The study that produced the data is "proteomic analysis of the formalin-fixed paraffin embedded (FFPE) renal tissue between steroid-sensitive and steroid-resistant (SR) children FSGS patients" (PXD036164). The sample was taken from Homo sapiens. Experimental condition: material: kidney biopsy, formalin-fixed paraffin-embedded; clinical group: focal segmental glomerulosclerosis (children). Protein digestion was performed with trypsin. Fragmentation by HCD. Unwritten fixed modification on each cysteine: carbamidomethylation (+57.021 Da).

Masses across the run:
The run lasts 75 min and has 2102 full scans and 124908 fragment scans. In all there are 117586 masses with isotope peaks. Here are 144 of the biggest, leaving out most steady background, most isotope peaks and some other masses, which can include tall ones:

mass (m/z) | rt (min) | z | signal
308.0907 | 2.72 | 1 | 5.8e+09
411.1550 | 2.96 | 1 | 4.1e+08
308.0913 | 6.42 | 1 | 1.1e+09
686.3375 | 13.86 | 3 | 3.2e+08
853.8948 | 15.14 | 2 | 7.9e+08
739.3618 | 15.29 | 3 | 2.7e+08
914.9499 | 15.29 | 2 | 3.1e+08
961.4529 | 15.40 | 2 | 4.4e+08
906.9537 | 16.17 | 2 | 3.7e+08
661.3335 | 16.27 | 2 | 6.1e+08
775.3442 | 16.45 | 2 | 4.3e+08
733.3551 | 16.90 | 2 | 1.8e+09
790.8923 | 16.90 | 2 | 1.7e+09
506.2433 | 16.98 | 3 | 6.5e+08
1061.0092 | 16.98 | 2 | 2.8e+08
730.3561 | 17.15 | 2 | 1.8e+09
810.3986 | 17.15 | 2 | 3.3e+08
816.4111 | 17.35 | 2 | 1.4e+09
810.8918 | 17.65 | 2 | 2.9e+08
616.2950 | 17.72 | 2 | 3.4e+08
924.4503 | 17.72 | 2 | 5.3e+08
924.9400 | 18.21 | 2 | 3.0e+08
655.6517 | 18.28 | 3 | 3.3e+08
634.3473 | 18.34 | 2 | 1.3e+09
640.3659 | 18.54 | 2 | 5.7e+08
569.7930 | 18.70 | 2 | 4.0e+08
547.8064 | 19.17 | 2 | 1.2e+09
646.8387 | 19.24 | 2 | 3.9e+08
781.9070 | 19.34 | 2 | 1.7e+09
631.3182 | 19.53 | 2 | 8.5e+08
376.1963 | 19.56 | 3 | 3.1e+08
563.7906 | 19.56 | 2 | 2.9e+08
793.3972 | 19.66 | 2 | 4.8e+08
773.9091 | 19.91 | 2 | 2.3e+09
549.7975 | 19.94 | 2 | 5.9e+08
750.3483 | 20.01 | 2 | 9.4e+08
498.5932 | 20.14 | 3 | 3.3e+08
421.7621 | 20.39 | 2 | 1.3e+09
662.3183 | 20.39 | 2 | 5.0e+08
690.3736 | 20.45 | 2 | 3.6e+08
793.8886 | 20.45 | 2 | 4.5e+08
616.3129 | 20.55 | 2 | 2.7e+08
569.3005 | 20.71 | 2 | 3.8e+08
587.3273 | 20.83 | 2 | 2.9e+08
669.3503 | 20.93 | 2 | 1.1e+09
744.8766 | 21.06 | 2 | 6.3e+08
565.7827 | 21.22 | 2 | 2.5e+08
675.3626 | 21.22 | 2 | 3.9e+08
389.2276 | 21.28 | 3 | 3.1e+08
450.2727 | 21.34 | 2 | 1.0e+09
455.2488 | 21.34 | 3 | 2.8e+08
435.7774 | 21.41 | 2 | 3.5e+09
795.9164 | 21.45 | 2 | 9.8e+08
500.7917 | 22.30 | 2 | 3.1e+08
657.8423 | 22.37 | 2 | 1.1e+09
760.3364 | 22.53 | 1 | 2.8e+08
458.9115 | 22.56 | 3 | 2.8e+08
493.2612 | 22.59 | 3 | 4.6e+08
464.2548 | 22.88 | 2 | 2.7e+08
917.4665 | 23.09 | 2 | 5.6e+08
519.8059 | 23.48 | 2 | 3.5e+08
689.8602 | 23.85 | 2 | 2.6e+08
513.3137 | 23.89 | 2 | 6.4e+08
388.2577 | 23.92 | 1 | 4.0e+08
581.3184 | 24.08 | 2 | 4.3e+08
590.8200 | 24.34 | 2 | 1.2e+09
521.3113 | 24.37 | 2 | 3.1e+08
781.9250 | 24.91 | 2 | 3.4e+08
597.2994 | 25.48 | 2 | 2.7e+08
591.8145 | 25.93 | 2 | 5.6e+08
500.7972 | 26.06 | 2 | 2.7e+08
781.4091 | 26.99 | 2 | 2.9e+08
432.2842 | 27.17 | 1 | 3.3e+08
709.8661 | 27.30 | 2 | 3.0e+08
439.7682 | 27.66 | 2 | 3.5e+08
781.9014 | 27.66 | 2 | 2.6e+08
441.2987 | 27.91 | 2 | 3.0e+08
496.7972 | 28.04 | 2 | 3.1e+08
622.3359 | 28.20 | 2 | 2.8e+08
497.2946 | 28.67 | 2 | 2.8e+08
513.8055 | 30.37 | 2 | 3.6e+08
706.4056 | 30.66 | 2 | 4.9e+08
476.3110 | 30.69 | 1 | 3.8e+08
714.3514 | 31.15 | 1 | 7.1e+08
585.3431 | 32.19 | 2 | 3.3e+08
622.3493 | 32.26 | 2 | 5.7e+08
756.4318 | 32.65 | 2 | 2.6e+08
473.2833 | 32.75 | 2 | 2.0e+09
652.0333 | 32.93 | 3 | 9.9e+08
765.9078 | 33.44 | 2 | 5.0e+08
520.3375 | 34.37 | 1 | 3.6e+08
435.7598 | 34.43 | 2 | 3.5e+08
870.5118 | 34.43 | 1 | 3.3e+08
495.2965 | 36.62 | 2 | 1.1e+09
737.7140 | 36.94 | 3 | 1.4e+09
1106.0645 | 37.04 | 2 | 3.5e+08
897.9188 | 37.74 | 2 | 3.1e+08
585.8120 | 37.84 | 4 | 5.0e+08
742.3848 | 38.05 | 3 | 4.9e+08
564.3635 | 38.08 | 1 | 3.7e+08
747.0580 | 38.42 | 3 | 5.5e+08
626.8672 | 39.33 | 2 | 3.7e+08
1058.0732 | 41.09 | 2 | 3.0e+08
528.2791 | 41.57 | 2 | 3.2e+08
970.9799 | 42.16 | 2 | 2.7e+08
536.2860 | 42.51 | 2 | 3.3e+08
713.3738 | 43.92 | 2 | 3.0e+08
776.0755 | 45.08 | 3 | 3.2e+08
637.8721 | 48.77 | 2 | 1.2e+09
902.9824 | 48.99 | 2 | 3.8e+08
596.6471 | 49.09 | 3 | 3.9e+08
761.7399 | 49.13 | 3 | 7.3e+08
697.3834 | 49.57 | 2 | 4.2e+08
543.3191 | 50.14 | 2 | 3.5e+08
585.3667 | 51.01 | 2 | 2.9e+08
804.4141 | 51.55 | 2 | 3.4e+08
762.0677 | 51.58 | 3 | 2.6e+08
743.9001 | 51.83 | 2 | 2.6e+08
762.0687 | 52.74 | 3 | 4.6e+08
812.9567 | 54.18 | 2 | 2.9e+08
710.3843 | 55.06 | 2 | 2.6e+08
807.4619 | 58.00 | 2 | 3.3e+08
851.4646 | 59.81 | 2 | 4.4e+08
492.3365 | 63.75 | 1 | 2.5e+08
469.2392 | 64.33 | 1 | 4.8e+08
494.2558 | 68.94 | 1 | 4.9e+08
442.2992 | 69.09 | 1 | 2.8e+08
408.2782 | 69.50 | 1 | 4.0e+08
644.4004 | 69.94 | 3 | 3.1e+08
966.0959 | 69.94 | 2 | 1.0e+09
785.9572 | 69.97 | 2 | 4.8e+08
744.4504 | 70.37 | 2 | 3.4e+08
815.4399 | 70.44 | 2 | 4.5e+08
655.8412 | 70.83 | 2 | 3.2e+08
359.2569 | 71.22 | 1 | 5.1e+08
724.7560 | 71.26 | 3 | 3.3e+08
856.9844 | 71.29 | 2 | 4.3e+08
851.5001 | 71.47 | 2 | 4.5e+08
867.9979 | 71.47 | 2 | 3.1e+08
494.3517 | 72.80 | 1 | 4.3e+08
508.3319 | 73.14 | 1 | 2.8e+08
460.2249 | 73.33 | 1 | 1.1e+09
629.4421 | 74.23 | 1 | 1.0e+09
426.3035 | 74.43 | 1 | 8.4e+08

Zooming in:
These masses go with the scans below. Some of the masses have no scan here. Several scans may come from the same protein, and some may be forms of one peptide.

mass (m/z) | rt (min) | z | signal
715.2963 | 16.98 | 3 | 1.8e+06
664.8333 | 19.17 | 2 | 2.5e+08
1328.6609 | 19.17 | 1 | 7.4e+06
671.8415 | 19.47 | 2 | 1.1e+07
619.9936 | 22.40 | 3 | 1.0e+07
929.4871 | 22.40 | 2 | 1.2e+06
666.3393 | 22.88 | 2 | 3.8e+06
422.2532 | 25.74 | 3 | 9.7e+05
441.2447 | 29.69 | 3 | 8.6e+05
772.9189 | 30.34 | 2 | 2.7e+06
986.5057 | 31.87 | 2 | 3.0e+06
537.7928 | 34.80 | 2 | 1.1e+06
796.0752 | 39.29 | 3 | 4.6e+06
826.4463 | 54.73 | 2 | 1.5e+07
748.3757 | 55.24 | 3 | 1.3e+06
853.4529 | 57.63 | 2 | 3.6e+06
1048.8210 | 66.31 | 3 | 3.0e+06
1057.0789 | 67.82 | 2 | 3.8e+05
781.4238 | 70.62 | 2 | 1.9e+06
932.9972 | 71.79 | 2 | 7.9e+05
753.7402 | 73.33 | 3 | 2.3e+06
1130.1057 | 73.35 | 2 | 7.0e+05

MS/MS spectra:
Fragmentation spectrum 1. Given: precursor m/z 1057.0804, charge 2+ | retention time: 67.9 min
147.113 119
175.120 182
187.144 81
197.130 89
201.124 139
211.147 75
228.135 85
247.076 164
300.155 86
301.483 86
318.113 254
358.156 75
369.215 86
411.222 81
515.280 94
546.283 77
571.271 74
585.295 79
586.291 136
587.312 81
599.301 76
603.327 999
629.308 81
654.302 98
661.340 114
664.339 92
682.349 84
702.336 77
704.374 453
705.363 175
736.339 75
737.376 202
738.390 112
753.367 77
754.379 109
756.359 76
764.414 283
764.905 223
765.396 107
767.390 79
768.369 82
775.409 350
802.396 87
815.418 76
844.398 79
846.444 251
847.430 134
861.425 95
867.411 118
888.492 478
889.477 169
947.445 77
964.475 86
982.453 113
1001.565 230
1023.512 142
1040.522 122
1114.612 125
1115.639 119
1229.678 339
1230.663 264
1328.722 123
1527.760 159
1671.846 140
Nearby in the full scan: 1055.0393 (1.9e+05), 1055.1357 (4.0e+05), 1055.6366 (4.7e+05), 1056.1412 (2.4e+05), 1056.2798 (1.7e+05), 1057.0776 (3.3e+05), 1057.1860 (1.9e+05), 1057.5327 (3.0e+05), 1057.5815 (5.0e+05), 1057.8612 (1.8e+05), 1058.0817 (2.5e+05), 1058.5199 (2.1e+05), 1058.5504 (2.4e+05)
Suggested sequence: LSIQDNNVDLILATPPFSR (99%)
Marked peaks:
- y1, 175.120
- b2, 201.124
- y5-NH3, 586.291
- y5, 603.327
- b6-NH3, 654.302
- y6, 704.374
- y7, 775.409
- b8-NH3, 867.411
- y8, 888.492
- b9-NH3, 982.453
- y9, 1001.565
- y11, 1229.678
- y15, 1671.846

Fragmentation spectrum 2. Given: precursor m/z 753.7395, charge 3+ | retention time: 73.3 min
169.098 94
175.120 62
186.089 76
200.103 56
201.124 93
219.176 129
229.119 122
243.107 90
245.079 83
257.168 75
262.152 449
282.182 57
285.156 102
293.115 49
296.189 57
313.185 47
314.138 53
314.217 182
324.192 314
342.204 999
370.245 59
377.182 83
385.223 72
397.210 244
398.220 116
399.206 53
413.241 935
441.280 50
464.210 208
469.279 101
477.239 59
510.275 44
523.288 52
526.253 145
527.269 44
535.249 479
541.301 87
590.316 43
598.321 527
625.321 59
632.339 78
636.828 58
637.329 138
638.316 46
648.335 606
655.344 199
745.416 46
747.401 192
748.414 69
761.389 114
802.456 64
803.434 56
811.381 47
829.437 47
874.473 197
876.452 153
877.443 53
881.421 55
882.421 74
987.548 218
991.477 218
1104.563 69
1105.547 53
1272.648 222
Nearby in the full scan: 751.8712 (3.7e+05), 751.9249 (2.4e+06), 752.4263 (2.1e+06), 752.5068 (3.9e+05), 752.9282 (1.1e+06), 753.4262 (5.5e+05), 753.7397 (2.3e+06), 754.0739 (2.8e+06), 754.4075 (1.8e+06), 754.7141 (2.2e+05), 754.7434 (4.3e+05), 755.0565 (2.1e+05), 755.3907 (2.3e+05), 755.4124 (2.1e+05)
Suggested sequence: AGGVLAYELLPALDEVLASDSR (99%)
Marked peaks:
- y1, 175.120
- b3, 186.089
- y2, 262.152
- internal-LPA, 282.182
- b4, 285.156
- internal-EVL-H2O, 324.192
- internal-EVL, 342.204
- y3, 377.182
- internal-PALD, 397.210
- internal-EVLA, 413.241
- y4, 464.210
- b6, 469.279
- internal-LAYE, 477.239
- internal-PALDE, 526.253
- y5, 535.249
- internal-PALDEV, 625.321
- b7, 632.339
- y12++, 636.828
- y6, 648.335
- y7, 747.401
- b8, 761.389
- b9, 874.473
- y8, 876.452
- b10, 987.548
- y9, 991.477
- y10, 1104.563
- y12, 1272.648

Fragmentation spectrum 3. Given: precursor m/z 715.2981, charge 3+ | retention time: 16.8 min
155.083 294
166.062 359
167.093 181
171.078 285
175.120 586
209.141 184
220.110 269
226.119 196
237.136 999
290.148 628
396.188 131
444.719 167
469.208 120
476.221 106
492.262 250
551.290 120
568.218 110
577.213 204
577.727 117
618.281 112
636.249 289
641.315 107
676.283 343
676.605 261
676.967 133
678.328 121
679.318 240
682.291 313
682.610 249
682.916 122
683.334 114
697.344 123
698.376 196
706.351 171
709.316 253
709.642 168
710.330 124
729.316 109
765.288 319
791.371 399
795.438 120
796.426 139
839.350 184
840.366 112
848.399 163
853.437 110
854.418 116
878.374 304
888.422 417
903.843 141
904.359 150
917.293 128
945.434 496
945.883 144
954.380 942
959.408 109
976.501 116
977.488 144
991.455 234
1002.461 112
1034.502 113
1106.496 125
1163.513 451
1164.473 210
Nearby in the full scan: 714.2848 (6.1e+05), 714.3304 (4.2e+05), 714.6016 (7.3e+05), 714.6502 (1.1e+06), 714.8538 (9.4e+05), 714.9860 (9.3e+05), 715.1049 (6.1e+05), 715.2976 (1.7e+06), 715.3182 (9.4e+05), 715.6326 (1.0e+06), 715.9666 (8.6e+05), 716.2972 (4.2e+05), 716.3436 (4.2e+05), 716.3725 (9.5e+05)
Suggested sequence: unassigned

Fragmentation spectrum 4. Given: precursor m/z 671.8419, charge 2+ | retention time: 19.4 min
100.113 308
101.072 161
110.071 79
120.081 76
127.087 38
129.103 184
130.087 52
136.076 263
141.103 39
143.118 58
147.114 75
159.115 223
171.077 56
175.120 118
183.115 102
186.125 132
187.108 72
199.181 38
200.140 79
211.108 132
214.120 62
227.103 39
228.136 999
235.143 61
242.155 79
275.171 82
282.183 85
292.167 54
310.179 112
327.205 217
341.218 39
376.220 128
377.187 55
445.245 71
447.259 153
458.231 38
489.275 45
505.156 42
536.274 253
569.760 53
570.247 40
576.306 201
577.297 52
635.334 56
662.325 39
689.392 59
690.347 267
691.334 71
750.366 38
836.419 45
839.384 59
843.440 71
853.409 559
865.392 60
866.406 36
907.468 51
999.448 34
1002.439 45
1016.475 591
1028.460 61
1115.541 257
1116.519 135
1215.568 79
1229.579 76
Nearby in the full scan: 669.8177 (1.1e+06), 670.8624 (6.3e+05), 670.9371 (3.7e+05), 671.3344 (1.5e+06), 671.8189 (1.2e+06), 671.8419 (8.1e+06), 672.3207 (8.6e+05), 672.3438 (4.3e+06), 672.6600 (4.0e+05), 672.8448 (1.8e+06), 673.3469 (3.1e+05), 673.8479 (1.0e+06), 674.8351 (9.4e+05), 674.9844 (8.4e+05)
Suggested sequence: unidentified

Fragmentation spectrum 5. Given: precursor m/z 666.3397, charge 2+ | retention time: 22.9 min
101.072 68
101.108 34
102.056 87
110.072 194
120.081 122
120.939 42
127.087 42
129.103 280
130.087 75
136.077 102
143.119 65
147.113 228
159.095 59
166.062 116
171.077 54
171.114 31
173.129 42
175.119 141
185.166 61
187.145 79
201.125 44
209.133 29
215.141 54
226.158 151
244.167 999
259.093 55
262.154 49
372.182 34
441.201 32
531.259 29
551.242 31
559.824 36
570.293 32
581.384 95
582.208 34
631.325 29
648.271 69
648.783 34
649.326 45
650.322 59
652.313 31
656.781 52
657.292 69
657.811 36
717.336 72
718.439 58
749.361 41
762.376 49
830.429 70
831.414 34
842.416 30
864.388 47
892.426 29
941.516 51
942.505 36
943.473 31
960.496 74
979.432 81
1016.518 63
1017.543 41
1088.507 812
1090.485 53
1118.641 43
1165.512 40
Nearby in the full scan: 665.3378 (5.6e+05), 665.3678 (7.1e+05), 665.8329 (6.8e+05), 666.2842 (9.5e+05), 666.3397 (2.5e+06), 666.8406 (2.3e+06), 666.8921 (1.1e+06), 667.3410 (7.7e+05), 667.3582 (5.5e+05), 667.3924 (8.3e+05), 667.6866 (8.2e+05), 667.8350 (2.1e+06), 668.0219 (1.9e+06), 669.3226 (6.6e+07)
Suggested sequence: [+27.9949]-TEISFRPNDPK (85%)
Marked peaks:
- immonium K, 101.108
- a1, 102.056
- immonium F, 120.081
- y1-H2O, 129.103
- y1-NH3, 130.087
- y1, 147.113
- internal-IS-CO, 173.129
- internal-IS, 201.125
- y2-H2O, 226.158
- y2, 244.167
- b2, 259.093
- b3, 372.182
- b4-H2O, 441.201
- y5, 570.293
- b6, 762.376
- b7-NH3, 842.416
- y8-NH3, 943.473
- y8, 960.496
- b9, 1088.507

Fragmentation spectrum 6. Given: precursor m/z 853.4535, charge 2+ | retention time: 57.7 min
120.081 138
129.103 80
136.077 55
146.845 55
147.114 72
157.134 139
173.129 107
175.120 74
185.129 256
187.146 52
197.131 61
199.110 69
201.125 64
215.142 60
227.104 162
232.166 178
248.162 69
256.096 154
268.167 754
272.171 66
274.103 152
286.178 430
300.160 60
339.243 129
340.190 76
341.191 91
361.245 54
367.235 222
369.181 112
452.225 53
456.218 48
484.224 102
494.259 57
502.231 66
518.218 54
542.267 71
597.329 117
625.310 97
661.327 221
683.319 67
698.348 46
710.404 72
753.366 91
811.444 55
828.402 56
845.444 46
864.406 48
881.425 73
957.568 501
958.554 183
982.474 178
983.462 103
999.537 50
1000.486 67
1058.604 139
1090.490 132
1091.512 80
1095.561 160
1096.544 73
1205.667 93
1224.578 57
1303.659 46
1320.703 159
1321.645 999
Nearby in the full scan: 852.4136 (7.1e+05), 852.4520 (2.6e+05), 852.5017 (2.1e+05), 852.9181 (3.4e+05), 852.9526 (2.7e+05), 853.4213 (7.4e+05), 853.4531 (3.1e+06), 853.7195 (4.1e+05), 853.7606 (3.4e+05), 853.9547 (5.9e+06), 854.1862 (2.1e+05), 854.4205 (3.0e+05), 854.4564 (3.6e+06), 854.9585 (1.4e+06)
Suggested sequence: none found

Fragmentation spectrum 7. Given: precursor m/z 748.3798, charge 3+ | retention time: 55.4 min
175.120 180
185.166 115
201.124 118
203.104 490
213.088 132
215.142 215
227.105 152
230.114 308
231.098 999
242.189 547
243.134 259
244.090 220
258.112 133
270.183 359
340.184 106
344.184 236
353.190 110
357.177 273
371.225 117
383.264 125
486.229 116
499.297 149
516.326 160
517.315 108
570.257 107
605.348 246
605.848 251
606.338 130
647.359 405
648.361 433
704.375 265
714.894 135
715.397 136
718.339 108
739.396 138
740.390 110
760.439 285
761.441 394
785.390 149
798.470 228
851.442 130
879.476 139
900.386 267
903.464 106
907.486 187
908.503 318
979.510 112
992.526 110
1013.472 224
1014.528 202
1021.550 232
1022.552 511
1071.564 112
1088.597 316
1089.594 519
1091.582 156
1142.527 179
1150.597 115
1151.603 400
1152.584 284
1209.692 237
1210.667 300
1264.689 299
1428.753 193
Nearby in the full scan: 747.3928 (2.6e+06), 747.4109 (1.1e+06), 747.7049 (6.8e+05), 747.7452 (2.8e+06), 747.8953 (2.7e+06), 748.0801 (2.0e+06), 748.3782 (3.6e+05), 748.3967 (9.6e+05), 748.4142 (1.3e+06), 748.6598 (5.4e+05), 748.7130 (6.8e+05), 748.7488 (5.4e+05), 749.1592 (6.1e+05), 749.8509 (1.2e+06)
Suggested sequence: KAEQQQREEAGGEAAAAAAAER isolated at M+1 (40%)
Marked peaks:
- y1, 175.120
- b6++, 357.177
- b7-H2O, 851.442
- y20-NH3++, 1013.472

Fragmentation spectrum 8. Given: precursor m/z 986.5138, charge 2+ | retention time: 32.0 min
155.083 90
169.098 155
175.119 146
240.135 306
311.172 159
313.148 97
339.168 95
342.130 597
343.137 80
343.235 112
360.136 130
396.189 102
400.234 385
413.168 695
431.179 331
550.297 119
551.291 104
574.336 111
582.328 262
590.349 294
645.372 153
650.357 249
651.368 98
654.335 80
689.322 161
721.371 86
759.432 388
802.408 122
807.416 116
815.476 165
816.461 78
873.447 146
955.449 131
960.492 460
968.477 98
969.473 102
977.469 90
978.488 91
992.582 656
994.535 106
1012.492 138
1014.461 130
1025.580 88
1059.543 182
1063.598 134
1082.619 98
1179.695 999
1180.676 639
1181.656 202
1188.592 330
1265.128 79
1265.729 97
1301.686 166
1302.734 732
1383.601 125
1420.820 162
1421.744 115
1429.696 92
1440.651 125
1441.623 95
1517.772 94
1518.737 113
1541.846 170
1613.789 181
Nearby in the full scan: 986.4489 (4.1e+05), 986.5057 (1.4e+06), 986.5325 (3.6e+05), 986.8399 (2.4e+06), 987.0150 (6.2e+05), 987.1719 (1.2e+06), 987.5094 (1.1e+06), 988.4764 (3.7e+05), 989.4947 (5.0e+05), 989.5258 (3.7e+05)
Suggested sequence: LSASPSQIEVSALSSDPQR (99%)
Marked peaks:
- y1, 175.119
- y3, 400.234
- y6, 689.322
- y7, 802.408
- y15++, 807.416
- y8, 873.447
- y9, 960.492
- b10-H2O, 994.535
- y10, 1059.543
- y11, 1188.592
- y12, 1301.686
- y15, 1613.789

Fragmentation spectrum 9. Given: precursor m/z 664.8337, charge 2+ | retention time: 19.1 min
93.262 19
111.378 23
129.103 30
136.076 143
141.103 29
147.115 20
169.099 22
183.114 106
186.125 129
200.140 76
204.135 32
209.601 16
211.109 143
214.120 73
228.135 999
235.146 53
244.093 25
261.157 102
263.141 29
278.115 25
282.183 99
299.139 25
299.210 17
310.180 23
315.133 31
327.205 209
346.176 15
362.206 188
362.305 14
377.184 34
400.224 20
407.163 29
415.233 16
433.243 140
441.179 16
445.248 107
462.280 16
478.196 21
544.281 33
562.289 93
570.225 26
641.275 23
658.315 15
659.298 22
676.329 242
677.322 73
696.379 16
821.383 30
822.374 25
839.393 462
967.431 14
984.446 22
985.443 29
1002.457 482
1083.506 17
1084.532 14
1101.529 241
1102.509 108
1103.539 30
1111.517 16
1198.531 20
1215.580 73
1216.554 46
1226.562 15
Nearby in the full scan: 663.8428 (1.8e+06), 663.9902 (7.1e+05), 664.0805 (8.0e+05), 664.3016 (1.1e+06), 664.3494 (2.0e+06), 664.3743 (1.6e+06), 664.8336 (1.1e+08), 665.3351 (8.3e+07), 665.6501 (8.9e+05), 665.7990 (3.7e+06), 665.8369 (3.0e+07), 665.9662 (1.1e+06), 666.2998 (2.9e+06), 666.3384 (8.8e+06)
Suggested sequence: INVYYNEATGGK (99%)
Marked peaks:
- y1-H2O, 129.103
- immonium Y, 136.076
- y1, 147.115
- y2-H2O, 186.125
- a2, 200.140
- y2, 204.135
- b2-NH3, 211.109
- internal-NV, 214.120
- b2, 228.135
- internal-VY-CO, 235.146
- internal-NE, 244.093
- y3, 261.157
- internal-VY, 263.141
- internal-YN, 278.115
- a3, 299.210
- b3-NH3, 310.180
- internal-NEA, 315.133
- b3, 327.205
- y4, 362.206
- internal-NVY, 377.184
- y5-H2O, 415.233
- y5, 433.243
- internal-YYN, 441.179
- internal-YNEA, 478.196
- y6-H2O, 544.281
- y6, 562.289
- internal-YYNE, 570.225
- y7-H2O, 658.315
- y7-NH3, 659.298
- y7, 676.329
- y8-H2O, 821.383
- y8-NH3, 822.374
- y8, 839.393
- y9-H2O, 984.446
- y9-NH3, 985.443
- y9, 1002.457
- y10-H2O, 1083.506
- y10, 1101.529
- y11, 1215.580

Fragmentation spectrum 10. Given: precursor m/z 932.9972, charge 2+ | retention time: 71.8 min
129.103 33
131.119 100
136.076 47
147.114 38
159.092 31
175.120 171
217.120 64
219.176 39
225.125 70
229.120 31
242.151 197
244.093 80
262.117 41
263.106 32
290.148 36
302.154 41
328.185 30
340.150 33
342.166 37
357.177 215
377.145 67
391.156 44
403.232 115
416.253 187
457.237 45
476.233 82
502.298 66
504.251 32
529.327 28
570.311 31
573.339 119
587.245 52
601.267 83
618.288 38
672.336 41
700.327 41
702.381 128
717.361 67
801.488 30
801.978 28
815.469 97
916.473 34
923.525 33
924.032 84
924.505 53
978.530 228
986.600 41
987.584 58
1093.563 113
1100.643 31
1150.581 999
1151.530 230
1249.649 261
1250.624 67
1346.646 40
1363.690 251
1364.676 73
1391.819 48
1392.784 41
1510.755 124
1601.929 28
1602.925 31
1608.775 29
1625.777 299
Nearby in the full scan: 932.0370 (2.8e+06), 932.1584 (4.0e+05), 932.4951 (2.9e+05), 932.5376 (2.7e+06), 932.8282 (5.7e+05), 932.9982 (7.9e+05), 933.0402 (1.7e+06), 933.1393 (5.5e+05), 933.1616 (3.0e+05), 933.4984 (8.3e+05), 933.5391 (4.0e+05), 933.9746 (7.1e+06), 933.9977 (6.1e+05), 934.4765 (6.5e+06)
Suggested sequence: [+27.9949]-SLVEIIEHGLVDEQQK (40%)
Marked peaks:
- y1-H2O, 129.103
- y1, 147.114
- b2, 229.120
- b3, 328.185
- y3, 403.232
- b4, 457.237
- b5, 570.311
- y8, 916.473

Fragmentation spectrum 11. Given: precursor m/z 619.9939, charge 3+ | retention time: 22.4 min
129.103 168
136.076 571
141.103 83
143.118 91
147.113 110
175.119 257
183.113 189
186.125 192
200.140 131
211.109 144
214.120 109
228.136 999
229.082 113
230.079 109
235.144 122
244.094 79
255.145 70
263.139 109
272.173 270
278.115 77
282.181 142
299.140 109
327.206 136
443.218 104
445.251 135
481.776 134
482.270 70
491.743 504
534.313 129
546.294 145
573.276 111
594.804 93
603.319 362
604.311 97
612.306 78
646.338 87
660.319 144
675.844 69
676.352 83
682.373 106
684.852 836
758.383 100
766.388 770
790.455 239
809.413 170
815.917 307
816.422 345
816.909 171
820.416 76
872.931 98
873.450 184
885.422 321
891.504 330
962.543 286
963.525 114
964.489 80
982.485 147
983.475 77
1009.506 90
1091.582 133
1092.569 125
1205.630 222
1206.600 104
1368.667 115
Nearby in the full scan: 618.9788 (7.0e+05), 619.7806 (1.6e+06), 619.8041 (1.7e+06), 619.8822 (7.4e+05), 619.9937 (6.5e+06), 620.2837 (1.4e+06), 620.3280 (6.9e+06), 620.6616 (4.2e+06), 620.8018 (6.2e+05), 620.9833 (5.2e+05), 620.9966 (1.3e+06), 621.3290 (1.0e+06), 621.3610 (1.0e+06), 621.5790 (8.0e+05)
Against scan 9, the neutral mass is about 529.31 Da heavier. Recurring here: scan 9's b2 and b3. Shifted by that mass: scan 9's y3 to 790.455 (y7 here), y4 to 891.504 (y8 here), y5 to 962.543 (y9 here), y6 to 1091.582 (y10 here), y7 to 1205.630 (y11 here).
Suggested sequence: INVYYNEATGGK[+14.0157]YVPR (85%)
Marked peaks:
- immonium Y, 136.076
- y1, 175.119
- y3++, 186.125
- a2, 200.140
- b2-NH3, 211.109
- internal-NV, 214.120
- b2, 228.136
- internal-VY-CO, 235.144
- internal-NE, 244.094
- y2-NH3, 255.145
- internal-VY, 263.139
- y2, 272.173
- internal-YN, 278.115
- b3, 327.206
- y9++, 481.776
- y4, 534.313
- y10++, 546.294
- y11-NH3++, 594.804
- y11++, 603.319
- y12-H2O++, 675.844
- y12-H2O++ 13C, 676.352
- y12++, 684.852
- y13++, 766.388
- y7, 790.455
- y14++, 815.917
- y14++ 13C, 816.422
- y15++, 872.931
- y8, 891.504
- y9, 962.543
- y10, 1091.582
- y11, 1205.630

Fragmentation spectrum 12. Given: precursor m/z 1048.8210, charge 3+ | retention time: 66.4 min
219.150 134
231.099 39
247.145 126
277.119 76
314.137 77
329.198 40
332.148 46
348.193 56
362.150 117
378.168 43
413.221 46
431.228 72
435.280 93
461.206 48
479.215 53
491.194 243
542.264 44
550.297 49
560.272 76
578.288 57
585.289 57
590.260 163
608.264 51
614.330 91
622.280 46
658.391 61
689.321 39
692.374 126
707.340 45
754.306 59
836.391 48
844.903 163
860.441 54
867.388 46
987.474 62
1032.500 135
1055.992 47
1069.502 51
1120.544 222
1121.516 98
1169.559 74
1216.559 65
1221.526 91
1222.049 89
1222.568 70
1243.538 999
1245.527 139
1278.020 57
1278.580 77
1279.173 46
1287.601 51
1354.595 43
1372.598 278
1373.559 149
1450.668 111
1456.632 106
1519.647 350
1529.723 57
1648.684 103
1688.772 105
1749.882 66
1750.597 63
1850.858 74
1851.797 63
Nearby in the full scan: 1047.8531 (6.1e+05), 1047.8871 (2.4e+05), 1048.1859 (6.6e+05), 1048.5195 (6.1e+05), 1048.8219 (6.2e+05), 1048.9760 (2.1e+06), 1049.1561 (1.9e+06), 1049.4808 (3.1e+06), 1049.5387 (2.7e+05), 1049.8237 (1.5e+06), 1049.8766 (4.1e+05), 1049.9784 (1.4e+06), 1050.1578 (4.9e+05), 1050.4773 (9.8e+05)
Suggested sequence: [+27.9949]-FWEVISDEHGIDPTGTYHGDSDLQLER (35%)
Marked peaks:
- internal-DPT, 314.137
- b2, 362.150
- b3, 491.194
- y10++, 585.289
- b4, 590.260
- y5, 658.391
- y15-NH3++, 836.391
- y15++, 844.903
- y7, 860.441
- y18++, 987.474
- y9, 1032.500
- y19++, 1055.992
- y10, 1169.559
- y22++, 1221.526
- b12, 1456.632
- y15, 1688.772

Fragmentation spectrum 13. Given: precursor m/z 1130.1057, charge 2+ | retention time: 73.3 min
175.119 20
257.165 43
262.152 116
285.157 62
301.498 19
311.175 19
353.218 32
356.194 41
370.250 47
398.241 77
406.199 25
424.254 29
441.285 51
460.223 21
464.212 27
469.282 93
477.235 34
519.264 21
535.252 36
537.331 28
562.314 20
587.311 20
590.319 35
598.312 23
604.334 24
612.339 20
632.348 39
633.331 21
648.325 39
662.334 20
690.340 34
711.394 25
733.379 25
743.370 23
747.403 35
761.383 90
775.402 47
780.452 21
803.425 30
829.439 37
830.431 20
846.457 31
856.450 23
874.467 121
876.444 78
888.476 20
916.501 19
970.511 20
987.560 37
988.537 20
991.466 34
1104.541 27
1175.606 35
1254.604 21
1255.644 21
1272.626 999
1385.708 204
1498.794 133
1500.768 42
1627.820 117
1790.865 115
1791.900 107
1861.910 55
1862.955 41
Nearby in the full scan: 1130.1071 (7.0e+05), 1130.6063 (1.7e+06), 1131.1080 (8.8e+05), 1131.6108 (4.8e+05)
Same neutral mass as scan 2, at another charge and at about the same time. The peaks in common include scan 2's y4, y5, y6, y7, y8, y9, y10 and y12.
Suggested sequence: AGGVLAYELLPALDEVLASDSR (99%)
Marked peaks:
- y1, 175.119
- y2, 262.152
- b4, 285.157
- b5, 398.241
- internal-YEL, 406.199
- a6, 441.285
- y4, 464.212
- b6, 469.282
- internal-LAYE, 477.235
- y5, 535.252
- b7, 632.348
- y6, 648.325
- b8-H2O, 743.370
- y7, 747.403
- b8, 761.383
- b9-H2O, 856.450
- b9, 874.467
- y8, 876.444
- b10, 987.560
- y9, 991.466
- y10, 1104.541
- y11, 1175.606
- y12, 1272.626
- y13, 1385.708
- y14, 1498.794

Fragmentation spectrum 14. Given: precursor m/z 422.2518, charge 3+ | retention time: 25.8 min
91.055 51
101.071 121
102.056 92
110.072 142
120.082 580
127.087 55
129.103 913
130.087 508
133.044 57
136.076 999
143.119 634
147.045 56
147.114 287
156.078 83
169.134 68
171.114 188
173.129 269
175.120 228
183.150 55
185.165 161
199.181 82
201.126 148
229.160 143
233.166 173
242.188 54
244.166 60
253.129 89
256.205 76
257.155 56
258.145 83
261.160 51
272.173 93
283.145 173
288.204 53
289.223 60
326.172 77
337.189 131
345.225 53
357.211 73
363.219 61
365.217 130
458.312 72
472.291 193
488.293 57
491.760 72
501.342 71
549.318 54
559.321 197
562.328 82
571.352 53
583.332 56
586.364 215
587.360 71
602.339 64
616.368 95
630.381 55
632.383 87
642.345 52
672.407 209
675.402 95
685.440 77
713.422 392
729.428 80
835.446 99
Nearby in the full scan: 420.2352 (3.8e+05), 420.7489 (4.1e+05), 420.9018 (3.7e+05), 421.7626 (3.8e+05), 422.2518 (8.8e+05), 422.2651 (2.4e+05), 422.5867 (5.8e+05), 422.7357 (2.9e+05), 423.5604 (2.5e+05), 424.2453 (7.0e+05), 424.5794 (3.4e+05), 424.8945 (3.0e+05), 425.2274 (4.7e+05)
Suggested sequence: YFLKPEVLQK (90%)
Marked peaks:
- immonium Q, 101.071
- immonium E, 102.056
- immonium F, 120.082
- y1-H2O, 129.103
- y1-NH3, 130.087
- immonium Y, 136.076
- y1, 147.114
- y4++, 244.166
- y2-NH3, 258.145
- a2, 283.145
- internal-PEV, 326.172
- y6++, 357.211
- y5, 616.368
- y6, 713.422

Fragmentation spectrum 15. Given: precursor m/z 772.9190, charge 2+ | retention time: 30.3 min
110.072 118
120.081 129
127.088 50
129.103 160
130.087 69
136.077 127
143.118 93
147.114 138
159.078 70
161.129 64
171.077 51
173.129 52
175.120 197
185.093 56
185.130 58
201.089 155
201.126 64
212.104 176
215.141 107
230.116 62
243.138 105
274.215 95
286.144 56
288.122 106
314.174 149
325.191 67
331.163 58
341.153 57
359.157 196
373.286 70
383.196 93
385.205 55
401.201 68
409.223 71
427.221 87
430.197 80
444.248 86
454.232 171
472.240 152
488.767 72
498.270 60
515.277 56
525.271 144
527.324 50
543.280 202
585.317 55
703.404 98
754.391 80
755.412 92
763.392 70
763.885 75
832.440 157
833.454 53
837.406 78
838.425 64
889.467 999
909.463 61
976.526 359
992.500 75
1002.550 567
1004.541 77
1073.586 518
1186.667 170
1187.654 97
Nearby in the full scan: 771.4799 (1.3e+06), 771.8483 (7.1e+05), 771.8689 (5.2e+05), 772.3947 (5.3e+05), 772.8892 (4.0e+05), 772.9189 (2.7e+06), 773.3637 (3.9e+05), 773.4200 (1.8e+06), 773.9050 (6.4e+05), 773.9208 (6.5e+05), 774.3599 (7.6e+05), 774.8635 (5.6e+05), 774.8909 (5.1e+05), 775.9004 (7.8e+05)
Suggested sequence: no confident match

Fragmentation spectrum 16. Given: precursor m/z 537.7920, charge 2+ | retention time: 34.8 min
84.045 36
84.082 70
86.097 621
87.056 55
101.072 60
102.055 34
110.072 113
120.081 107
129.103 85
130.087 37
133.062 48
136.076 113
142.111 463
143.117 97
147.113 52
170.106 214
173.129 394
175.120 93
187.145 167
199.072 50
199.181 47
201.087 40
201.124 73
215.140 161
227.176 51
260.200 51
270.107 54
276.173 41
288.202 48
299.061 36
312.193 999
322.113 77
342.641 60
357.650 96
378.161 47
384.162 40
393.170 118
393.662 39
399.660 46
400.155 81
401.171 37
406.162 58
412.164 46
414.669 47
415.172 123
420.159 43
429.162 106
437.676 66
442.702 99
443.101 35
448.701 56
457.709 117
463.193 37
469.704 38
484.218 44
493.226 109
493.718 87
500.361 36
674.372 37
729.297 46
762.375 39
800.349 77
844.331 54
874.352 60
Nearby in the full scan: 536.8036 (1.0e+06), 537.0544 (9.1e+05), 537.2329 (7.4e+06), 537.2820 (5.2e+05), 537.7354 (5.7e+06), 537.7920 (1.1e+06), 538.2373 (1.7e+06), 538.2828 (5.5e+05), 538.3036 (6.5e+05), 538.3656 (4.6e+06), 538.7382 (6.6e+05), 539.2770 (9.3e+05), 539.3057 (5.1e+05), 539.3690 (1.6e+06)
Suggested sequence: DTALLEDLGK (60%)
Marked peaks:
- immonium E-H2O, 84.045
- immonium K-NH3, 84.082
- immonium L/I, 86.097
- immonium E, 102.055
- y1-H2O, 129.103
- y1-NH3, 130.087
- y1, 147.113
- b2-H2O, 199.072
- b3-H2O, 270.107
- y6, 674.372

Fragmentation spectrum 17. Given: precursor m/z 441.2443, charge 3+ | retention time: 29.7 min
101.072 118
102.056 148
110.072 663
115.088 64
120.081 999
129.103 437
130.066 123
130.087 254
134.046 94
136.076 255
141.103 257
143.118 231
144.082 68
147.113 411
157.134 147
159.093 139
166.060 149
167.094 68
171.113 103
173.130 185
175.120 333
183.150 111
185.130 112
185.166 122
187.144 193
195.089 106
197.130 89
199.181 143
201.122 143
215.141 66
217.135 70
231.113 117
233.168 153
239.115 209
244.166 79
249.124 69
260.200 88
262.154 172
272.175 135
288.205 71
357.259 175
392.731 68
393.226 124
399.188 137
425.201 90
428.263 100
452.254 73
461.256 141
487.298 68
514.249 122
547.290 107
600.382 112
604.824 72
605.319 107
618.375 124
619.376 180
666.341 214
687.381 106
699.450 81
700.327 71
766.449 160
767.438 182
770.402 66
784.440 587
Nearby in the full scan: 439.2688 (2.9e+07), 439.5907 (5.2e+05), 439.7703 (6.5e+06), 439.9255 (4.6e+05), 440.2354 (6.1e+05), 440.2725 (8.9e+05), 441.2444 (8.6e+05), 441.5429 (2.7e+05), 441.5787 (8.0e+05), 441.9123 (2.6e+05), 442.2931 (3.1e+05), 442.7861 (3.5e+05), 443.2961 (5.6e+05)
Suggested sequence: IWTHPGWSPLK (95%)
Marked peaks:
- immonium H, 110.072
- y1-H2O, 129.103
- y1-NH3, 130.087
- y1, 147.113
- immonium W, 159.093
- y2, 260.200
- a2, 272.175
- y3, 357.259
- y7++, 392.731
- y8-H2O++, 452.254
- y8++, 461.256
- y10++, 604.824
- y10++ 13C, 605.319
- y6, 687.381
- y7, 784.440

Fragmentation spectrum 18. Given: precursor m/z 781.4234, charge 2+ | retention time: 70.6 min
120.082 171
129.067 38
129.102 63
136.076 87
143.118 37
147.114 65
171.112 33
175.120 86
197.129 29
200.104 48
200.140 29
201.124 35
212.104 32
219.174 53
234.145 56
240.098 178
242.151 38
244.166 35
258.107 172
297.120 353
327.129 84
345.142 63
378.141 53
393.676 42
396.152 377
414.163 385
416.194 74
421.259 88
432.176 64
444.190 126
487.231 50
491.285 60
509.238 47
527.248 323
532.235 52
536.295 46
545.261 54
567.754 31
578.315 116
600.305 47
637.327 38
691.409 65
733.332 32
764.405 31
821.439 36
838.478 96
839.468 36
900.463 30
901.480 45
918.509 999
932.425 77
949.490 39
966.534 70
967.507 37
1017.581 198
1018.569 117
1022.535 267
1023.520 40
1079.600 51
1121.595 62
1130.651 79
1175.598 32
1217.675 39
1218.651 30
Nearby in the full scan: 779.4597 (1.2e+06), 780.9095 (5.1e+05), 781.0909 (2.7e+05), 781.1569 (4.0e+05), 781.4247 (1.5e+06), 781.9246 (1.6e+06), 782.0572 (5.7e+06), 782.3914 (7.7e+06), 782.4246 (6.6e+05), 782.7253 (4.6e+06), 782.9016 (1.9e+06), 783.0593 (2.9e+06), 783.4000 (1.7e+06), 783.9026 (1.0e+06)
Suggested sequence: [+27.9949]-TQSSLVPALTDFVR (90%)
Marked peaks:
- immonium F, 120.082
- y1, 175.120
- internal-VP, 197.129
- internal-SL, 201.124
- b2-H2O, 240.098
- b2, 258.107
- b3-H2O, 327.129
- b3, 345.142
- b4-H2O, 414.163
- y3, 421.259
- b4, 432.176
- b5-H2O, 527.248
- b5, 545.261
- y5, 637.327
- y7, 821.439
- y8-NH3, 901.480
- y8, 918.509
- y9, 1017.581
- y10, 1130.651
- y11, 1217.675

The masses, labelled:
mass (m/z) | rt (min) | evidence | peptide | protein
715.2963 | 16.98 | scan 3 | unassigned | -
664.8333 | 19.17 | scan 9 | INVYYNEATGGK | TUBB4B
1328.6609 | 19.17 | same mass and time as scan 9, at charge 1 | INVYYNEATGGK | TUBB4B
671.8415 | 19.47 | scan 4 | unassigned | -
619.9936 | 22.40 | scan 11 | INVYYNEATGGK[+14.0157]YVPR | TUBB4B
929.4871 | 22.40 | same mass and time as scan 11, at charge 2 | INVYYNEATGGK[+14.0157]YVPR | TUBB4B
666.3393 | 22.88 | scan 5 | [+27.9949]-TEISFRPNDPK | ATP1B1
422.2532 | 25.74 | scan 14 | YFLKPEVLQK | NCEH1
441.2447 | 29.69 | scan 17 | IWTHPGWSPLK | PRPF4
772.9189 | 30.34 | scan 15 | unassigned | -
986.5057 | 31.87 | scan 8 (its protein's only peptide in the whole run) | LSASPSQIEVSALSSDPQR | SLCO4C1 (rests on one peptide)
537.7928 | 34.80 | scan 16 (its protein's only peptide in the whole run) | DTALLEDLGK (uncertain) | METTL26, if the peptide is right (rests on one peptide)
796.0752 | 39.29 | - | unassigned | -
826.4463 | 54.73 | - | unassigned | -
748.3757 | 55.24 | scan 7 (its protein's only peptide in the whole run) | KAEQQQREEAGGEAAAAAAAER isolated at M+1 (only a guess) | ARID1A, if the peptide is right (rests on one peptide)
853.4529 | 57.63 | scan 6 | unassigned | -
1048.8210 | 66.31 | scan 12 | [+27.9949]-FWEVISDEHGIDPTGTYHGDSDLQLER (only a guess) | TUBB4B (or a close relative), if the peptide is right
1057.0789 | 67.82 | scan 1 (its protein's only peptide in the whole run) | LSIQDNNVDLILATPPFSR | ARID1A (or a close relative) (rests on one peptide)
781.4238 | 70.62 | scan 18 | [+27.9949]-TQSSLVPALTDFVR | CUTA
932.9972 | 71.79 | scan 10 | [+27.9949]-SLVEIIEHGLVDEQQK (only a guess) | SF3B1, if the peptide is right
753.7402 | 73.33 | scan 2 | AGGVLAYELLPALDEVLASDSR | NAGLU
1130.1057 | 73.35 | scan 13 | AGGVLAYELLPALDEVLASDSR | NAGLU

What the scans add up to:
- Scans 9 and 11: 2 peptides of Tubulin beta-4B chain (TUBB4B, P68371). These scans cover residues 47-62 of its 445 residues. Scan 12 may belong here too.